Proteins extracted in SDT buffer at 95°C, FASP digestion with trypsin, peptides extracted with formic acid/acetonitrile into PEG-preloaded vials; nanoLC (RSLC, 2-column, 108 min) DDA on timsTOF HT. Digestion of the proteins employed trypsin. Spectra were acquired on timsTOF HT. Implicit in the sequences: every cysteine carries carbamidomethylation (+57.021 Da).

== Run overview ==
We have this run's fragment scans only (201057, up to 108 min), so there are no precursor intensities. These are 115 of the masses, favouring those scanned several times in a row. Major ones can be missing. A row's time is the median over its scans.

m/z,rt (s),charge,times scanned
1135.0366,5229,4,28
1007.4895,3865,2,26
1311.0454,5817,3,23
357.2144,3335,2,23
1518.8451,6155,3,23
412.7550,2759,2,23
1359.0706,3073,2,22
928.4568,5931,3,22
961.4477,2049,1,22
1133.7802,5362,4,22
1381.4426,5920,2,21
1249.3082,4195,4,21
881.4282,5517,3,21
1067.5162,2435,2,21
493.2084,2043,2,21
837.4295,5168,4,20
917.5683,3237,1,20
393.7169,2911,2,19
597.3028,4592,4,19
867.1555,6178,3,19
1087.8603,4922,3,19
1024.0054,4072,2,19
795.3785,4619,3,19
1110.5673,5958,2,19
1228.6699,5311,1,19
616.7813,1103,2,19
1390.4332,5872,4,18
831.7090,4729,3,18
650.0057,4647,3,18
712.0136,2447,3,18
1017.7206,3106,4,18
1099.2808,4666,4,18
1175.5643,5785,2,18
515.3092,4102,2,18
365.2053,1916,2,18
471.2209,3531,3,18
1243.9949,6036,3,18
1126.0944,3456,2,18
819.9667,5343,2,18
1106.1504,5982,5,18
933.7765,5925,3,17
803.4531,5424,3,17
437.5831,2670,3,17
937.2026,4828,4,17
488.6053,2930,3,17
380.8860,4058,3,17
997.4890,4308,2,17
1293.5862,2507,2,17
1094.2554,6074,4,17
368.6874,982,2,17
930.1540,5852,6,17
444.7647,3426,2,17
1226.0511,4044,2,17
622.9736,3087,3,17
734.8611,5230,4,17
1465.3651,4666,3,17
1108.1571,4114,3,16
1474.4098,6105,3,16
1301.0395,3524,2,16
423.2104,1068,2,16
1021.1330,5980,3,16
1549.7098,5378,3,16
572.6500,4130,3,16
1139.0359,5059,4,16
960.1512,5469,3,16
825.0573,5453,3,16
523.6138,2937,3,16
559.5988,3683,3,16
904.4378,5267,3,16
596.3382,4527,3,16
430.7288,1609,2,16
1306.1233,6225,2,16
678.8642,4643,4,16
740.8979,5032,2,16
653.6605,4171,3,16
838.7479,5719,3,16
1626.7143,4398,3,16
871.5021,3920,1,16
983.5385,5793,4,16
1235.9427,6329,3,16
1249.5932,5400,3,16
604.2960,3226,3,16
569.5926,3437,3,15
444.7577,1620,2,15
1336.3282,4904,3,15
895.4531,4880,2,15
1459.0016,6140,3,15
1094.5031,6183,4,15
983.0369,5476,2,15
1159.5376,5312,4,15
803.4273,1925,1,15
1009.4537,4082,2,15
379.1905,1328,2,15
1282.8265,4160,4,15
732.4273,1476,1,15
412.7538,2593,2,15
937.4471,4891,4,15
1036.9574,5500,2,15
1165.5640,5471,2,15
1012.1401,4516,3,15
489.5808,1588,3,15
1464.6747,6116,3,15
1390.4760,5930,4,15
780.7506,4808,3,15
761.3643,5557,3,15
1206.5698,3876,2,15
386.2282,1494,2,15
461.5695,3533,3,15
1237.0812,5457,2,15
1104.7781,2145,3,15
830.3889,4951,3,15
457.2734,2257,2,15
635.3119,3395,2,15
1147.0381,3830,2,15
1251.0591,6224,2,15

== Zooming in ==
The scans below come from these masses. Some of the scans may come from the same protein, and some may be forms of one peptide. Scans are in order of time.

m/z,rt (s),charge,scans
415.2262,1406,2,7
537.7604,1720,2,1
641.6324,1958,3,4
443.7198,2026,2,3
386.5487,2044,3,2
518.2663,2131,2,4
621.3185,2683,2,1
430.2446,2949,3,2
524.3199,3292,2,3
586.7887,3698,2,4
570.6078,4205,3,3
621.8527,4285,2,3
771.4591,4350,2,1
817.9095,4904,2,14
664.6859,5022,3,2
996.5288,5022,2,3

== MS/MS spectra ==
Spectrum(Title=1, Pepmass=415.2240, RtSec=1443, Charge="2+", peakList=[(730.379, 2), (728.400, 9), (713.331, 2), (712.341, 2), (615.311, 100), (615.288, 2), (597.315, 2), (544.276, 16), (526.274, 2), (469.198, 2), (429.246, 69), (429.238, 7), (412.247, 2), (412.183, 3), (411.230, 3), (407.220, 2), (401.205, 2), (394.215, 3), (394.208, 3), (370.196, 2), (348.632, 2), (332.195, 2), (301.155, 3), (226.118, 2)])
Best match: TLADPQGK (prob. 0.99)
Assignments:
internal PQ	226.118
y3	332.195
b4	401.205
internal ADPQ	412.183
y4	429.246
y5	544.276
y6	615.311
y7	728.400

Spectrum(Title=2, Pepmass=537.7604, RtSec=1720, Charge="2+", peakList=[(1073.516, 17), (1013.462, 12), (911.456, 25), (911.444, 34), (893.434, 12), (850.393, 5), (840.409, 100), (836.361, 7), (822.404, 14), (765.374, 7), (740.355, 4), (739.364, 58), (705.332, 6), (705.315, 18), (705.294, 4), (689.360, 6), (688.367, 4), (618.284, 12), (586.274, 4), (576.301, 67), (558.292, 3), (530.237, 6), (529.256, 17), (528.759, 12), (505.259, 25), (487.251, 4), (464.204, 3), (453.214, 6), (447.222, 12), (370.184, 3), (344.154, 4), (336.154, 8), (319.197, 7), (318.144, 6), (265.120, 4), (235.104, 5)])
Best match: YATYAGETAK (prob. 0.99)
Assignments:
b2	235.104
internal TY	265.120
b3-H2O	318.144
y3	319.197
b3	336.154
y7++	370.184
y9-H2O++	447.222
y5-H2O	487.251
y5	505.259
p-H2O++	528.759
y6-H2O	558.292
y6	576.301
y7	739.364
y8-H2O	822.404
y8	840.409
y9-H2O	893.434
y9	911.444

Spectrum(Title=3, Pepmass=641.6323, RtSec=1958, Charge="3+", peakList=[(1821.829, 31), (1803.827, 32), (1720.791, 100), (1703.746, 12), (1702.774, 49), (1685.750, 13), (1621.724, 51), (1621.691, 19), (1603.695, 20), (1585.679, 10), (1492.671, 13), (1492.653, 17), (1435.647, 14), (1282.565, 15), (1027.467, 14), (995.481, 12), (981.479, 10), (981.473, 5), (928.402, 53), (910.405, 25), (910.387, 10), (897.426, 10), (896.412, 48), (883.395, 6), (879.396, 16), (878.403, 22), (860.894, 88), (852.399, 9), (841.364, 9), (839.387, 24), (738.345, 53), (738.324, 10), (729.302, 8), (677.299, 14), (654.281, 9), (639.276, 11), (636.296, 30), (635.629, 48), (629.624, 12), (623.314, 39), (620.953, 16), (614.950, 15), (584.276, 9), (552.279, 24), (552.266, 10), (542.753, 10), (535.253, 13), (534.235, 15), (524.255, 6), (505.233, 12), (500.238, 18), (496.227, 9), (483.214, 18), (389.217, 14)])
Best match: TTVEGHTDSVGTDAYNQK (prob. 0.99)
Assignments:
y3	389.217
b10-H2O++	505.233
y4-NH3	535.253
b11++	542.753
y4	552.279
b12-H2O++	584.276
y5	623.314
p-H2O+++	635.629
b14-H2O++	677.299
y14-NH3++	738.324
y6	738.345
y7	839.387
b8	841.364
y16++	860.894
y8-H2O	878.403
y8-NH3	879.396
y8	896.412
b9-H2O	910.387
b9	928.402
y9	995.481
b10	1027.467
b13-H2O	1282.565
y13	1435.647
y14	1492.671
y15-H2O	1603.695
y15	1621.724
y16-H2O	1702.774
y16-NH3	1703.746
y16	1720.791
y17-H2O	1803.827
y17	1821.829

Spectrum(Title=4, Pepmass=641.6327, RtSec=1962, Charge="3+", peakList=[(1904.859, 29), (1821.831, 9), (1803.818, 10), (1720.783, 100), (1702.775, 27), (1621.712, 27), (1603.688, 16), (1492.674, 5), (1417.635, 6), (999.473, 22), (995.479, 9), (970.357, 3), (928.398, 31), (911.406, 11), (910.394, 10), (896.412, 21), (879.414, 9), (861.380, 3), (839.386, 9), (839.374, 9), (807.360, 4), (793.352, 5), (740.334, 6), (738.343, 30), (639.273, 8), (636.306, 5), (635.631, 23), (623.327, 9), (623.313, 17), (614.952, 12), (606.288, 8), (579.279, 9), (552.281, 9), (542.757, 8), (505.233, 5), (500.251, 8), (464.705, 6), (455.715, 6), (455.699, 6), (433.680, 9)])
The same precursor as scan 3 and at about the same time. Recurring here: that scan's y6, y7, y8, y9, y14, y15, y16 and y17.
Best match: TTVEGHTDSVGTDAYNQK (prob. 0.99)
Assignments:
b9-H2O++	455.699
b9++	464.705
b10-H2O++	505.233
b11++	542.757
y4	552.281
y5-NH3	606.288
y5	623.313
p-H2O+++	635.631
y6	738.343
y7	839.386
y8	896.412
b9-H2O	910.394
y17++	911.406
b9	928.398
y9	995.479
y13-H2O	1417.635
y14	1492.674
y15-H2O	1603.688
y15	1621.712
y16-H2O	1702.775
y16	1720.783
y17-H2O	1803.818
y17	1821.831

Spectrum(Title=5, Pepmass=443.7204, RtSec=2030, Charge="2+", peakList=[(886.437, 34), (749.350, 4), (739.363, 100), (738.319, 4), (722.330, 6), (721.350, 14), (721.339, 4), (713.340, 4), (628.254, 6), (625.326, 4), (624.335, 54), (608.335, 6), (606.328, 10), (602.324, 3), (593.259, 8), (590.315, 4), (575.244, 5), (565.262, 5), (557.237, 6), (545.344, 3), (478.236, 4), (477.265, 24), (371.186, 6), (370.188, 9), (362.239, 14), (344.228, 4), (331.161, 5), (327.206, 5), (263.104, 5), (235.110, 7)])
Best match: FDFDKSK (prob. 0.98)
Assignments:
a2	235.110
b2	263.104
internal DKS	331.161
y3-H2O	344.228
y3	362.239
y6++	370.188
y4	477.265
y5-H2O	606.328
y5	624.335
y6-H2O	721.350
y6-NH3	722.330
y6	739.363

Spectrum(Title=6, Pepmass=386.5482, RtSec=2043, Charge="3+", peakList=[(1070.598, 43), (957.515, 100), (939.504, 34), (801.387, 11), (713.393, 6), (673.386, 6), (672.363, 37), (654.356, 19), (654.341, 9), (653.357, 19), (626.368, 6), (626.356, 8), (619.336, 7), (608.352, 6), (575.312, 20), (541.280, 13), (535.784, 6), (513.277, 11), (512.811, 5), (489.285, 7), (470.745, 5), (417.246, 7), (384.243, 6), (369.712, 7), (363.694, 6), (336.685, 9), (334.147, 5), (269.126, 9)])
Best match: SLERPSAIER (prob. 0.95)
Assignments:
y6++	336.685
y3	417.246
y8-NH3++	470.745
y5	575.312
y6-H2O	654.356
y6	672.363
y8-H2O	939.504
y8	957.515
y9	1070.598

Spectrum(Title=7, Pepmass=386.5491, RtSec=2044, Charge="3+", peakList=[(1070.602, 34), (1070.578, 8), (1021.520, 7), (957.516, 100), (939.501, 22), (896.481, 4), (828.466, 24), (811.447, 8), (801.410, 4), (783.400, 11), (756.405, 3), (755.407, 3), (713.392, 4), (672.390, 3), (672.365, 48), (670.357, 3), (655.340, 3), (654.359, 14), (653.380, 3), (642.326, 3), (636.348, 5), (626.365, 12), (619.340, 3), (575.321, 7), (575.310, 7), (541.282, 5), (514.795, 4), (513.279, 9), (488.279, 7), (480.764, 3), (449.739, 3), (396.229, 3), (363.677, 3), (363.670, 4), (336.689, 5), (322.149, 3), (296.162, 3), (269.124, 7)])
Same precursor as scan 6 and at about the same time. The peaks in common include that scan's y5, y6, y6++, y8 and y9.
Best match: SLERPSAIER (prob. 0.99)
Assignments:
y6++	336.689
y4	488.279
y5	575.310
y6-H2O	654.359
y6-NH3	655.340
b6	670.357
y6	672.365
y7-NH3	811.447
y7	828.466
y8-H2O	939.501
y8	957.516
y9	1070.602

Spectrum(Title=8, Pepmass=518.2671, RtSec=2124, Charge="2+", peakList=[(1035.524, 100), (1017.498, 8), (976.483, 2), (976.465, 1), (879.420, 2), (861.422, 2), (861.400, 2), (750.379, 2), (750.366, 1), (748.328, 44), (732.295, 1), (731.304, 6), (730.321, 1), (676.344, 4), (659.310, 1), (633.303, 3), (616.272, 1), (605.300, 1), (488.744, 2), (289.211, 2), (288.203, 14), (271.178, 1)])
Best match: REFAEDIR (prob. 0.99)
Assignments:
y2-NH3	271.178
y2	288.203
a5	605.300
b5-NH3	616.272
b5	633.303
b6-H2O	730.321
b6-NH3	731.304
b6	748.328
y6	750.379
y7	879.420
p	1035.524

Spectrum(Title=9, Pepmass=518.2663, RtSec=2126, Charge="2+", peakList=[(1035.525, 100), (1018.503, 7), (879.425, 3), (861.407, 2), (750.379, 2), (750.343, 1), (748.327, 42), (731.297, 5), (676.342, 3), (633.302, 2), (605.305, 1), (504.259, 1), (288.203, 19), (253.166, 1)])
The same precursor as scan 8 and at about the same time. Shared peaks include scan 8's b5, b6, y2, y6 and y7.
Best match: REFAEDIR (prob. 0.99)
Assignments:
y2	288.203
b4	504.259
a5	605.305
b5	633.302
b6-NH3	731.297
b6	748.327
y6	750.379
b7	861.407
y7	879.425
p	1035.525

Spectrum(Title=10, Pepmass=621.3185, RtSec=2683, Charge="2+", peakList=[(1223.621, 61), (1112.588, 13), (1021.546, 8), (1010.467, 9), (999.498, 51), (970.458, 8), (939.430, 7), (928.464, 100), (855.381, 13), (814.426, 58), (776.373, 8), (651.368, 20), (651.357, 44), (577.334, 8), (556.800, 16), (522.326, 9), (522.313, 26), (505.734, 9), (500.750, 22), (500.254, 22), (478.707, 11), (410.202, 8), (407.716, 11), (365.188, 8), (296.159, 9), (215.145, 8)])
Best match: ELANYEHLPR (prob. 0.99)
Assignments:
b3-H2O	296.159
y6++	407.716
b4-H2O	410.202
y8++	500.254
y4	522.313
y9++	556.800
y5	651.357
y6	814.426
y7	928.464
b8	970.458
y8	999.498
y9	1112.588

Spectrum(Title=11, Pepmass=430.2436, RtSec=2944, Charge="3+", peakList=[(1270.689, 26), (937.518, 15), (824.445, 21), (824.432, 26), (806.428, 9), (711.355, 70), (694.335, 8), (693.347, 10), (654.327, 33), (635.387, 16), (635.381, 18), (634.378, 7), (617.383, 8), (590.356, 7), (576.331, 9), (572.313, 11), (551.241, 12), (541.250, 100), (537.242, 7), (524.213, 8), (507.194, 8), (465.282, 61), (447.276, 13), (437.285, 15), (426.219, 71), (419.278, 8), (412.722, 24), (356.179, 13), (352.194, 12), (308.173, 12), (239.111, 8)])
Best match: HTLLLGLDHNR (prob. 0.50); else HTLLLGIDHNR (prob. 0.50)
Assignments (first sequence):
b2	239.111
b3	352.194
y6++	356.179
y7++	412.722
y3	426.219
a4	437.285
b4-H2O	447.276
b4	465.282
y4-NH3	524.213
y4	541.250
y10++	576.331
b6-H2O	617.383
b6	635.387
y5	654.327
y6-H2O	693.347
y6-NH3	694.335
y6	711.355
y7-H2O	806.428
y7	824.432
y8	937.518

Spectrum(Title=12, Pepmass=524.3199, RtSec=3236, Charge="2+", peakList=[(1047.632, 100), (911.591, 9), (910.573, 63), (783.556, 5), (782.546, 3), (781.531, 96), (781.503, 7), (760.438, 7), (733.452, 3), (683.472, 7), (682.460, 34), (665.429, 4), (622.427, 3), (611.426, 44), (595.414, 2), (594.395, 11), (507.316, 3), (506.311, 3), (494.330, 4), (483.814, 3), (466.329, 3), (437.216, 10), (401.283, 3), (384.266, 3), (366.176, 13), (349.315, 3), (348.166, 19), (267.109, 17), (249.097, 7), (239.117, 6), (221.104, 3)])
Best match: HEVAPLLLR (prob. 0.99)
Assignments:
a2	239.117
b2-H2O	249.097
b2	267.109
b3-H2O	348.166
b3	366.176
y3-NH3	384.266
y3	401.283
b4	437.216
y5-NH3	594.395
y5	611.426
y6-NH3	665.429
y6	682.460
b7	760.438
y7	781.531
y8	910.573
p	1047.632

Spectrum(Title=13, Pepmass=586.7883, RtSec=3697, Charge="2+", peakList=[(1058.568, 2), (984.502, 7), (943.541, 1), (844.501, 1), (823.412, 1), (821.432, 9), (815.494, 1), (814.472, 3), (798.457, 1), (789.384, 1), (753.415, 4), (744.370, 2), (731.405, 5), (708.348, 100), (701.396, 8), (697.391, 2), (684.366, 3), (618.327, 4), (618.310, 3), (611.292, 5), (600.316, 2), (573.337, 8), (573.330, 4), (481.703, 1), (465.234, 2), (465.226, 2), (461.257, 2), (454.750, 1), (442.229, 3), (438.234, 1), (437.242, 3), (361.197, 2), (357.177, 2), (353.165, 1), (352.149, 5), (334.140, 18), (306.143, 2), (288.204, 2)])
Best match: STYIPSYWR (prob. 0.99)
Assignments:
b3-H2O	334.140
b3	352.149
y2	361.197
a4	437.242
b4	465.234
y4	611.292
y5	708.348
y6	821.432
y7	984.502

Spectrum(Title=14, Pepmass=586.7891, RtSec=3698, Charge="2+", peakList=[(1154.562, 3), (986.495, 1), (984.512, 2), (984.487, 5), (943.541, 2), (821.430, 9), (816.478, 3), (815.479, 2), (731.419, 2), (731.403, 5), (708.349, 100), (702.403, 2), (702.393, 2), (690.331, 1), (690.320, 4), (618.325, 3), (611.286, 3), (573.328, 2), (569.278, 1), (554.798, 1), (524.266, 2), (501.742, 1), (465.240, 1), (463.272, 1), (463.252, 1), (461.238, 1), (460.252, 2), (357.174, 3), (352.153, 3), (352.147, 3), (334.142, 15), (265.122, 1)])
The same precursor as scan 13 and at about the same time. Recurring here: that scan's b3, b4, y4, y5, y6 and y7.
Best match: STYIPSYWR (prob. 0.99)
Assignments:
b3-H2O	334.142
b3	352.153
internal YIPS	461.238
b4	465.240
y3	524.266
y4	611.286
y5-H2O	690.331
y5	708.349
y6	821.430
y7	984.487

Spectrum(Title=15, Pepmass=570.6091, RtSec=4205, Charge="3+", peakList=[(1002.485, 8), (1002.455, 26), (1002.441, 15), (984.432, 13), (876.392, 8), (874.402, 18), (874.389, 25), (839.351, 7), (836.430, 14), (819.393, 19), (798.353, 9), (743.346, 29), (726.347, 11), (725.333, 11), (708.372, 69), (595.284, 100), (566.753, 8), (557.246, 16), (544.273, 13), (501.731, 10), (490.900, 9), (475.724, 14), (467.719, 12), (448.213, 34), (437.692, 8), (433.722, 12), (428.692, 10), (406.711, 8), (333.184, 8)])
Best match: GFSGHASVMQLFDGTR (prob. 0.90)
Assignments:
y3	333.184
b9-H2O++	428.692
b9++	437.692
y4	448.213
y8-NH3++	475.724
b10++	501.731
b6	557.246
y5	595.284
y6	708.372
b8-H2O	725.333
b8	743.346
y7-NH3	819.393
y7	836.430
b9	874.389
b10-H2O	984.432
b10	1002.441

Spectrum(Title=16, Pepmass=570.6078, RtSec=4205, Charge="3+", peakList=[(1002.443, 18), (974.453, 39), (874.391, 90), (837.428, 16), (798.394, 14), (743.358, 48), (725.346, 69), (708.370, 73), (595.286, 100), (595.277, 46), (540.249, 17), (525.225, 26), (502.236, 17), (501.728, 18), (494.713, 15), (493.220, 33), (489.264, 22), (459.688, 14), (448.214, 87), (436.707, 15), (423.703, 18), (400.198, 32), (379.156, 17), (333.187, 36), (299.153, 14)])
The same precursor as scan 15 and at about the same time. The peaks in common include that scan's b8, b9, b10, b10++, y3, y4, y5 and y6.
Best match: GFSGHASVMQLFDGTR (prob. 0.90)
Assignments:
y3	333.187
y4	448.214
b10-NH3++	493.220
b10++	501.728
y5	595.286
y6	708.370
b8-H2O	725.346
b8	743.358
b9	874.391
a10	974.453
b10	1002.443

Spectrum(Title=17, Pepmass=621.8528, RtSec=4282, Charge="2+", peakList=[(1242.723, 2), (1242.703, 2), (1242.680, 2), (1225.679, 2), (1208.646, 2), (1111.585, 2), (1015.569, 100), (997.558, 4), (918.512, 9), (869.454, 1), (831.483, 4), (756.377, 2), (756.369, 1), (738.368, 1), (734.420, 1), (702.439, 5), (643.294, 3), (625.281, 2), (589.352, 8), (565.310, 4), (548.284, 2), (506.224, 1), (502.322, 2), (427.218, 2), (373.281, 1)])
Best match: LNPSEISEIIK (prob. 0.99)
Assignments:
y3	373.281
internal PSEI	427.218
y4	502.322
y10++	565.310
y5	589.352
internal PSEISE	643.294
y6	702.439
y7	831.483
y8	918.512
y9-H2O	997.558
y9	1015.569

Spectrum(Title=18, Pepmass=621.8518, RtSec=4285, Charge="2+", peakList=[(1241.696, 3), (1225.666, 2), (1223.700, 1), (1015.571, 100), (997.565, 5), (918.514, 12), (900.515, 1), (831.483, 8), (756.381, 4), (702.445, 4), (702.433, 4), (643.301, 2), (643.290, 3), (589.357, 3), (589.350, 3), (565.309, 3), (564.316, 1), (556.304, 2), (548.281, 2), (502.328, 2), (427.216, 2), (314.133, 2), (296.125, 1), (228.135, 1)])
The same precursor as scan 17 and at about the same time. Shared peaks include scan 17's y4, y5, y6, y7, y8, y9 and y10++.
Best match: LNPSEISEIIK (prob. 0.99)
Assignments:
b2	228.135
internal PSE-H2O	296.125
internal PSE	314.133
y4	502.328
y10-H2O++	556.304
y10++	565.309
y5	589.357
internal PSEISE	643.290
y6	702.445
y7	831.483
y8-H2O	900.515
y8	918.514
y9-H2O	997.565
y9	1015.571

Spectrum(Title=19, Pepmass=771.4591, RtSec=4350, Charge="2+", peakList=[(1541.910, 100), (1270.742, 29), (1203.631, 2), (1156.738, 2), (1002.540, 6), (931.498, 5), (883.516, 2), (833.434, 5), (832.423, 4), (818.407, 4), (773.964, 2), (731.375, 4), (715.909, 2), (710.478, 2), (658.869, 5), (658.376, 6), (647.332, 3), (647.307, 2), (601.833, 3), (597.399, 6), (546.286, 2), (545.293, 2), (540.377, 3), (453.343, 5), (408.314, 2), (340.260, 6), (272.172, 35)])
Best match: LLLLSGIGKPYDPR (prob. 0.99)
Assignments:
y2	272.172
b3	340.260
b4	453.343
b5	540.377
y10++	545.293
b6	597.399
y11++	601.833
y5	647.307
y12++	658.376
b7	710.478
y7	832.423
y9	1002.540
b12	1270.742
p	1541.910

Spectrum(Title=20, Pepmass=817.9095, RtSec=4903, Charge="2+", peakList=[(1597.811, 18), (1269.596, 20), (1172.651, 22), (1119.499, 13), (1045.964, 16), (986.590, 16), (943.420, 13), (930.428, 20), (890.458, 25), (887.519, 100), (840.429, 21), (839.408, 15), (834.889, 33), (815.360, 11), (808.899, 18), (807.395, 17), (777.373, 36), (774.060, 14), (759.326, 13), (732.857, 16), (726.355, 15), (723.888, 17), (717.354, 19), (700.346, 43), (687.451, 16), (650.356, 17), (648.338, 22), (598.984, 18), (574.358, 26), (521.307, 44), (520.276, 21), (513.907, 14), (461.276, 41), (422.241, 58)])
Best match: unassigned

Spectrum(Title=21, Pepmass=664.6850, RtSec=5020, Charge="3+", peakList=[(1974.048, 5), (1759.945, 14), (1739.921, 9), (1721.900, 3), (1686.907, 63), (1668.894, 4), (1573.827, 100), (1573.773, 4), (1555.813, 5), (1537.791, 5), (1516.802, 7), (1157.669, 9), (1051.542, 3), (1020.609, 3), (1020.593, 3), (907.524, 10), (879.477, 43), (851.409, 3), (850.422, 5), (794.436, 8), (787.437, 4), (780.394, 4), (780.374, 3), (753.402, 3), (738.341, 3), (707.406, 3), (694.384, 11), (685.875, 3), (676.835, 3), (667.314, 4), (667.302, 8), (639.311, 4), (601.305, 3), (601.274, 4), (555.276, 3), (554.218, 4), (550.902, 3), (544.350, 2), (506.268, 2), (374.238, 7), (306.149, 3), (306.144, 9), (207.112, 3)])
Best match: SFAIGETEHLLSYGINLK (prob. 0.99)
Assignments:
a2	207.112
b3	306.144
y3	374.238
y5	544.350
y12-NH3++	685.875
y12++	694.384
y6	707.406
y7	794.436
y16++	879.477
y8	907.524
y9	1020.609
y10	1157.669
y13	1516.802
y14-H2O	1555.813
y14	1573.827
y15-H2O	1668.894
y15	1686.907
y16-H2O	1739.921

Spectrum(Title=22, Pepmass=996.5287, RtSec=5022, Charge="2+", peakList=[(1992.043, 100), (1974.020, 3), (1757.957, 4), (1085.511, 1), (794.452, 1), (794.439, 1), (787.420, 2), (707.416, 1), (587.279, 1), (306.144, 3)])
Same neutral mass as scan 21, in a different charge state and at about the same time. Shared peaks include that scan's b3, y6 and y7.
Best match: SFAIGETEHLLSYGINLK (prob. 0.90)
Assignments:
b3	306.144
b6-H2O	587.279
y6	707.416
y14++	787.420
y7	794.439
b10	1085.511
y16	1757.957
p	1992.043

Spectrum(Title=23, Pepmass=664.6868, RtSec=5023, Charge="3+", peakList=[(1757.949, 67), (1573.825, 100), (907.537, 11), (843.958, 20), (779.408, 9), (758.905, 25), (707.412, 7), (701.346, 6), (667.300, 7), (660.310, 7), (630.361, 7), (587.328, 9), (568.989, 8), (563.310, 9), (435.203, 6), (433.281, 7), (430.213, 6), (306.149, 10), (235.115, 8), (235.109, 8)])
The same neutral mass as scan 22, in a different charge state and at about the same time. Shared peaks include that scan's b3, y6 and y16.
Best match: SFAIGETEHLLSYGINLK (prob. 0.90)
Assignments:
b2	235.109
b3	306.149
y6	707.412
y13++	758.905
y15++	843.958
y8	907.537
y14	1573.825
y16	1757.949

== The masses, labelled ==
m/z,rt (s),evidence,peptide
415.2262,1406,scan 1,TLADPQGK
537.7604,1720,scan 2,YATYAGETAK
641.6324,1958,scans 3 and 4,TTVEGHTDSVGTDAYNQK
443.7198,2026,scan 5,FDFDKSK
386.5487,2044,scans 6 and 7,SLERPSAIER
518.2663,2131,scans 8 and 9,REFAEDIR
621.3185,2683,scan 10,ELANYEHLPR
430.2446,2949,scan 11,HTLLLGLDHNR (I or L uncertain)
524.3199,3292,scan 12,HEVAPLLLR
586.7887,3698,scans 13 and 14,STYIPSYWR
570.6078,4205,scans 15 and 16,GFSGHASVMQLFDGTR
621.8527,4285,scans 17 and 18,LNPSEISEIIK
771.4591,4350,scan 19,LLLLSGIGKPYDPR
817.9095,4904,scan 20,no label
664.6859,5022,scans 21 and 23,SFAIGETEHLLSYGINLK
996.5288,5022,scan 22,SFAIGETEHLLSYGINLK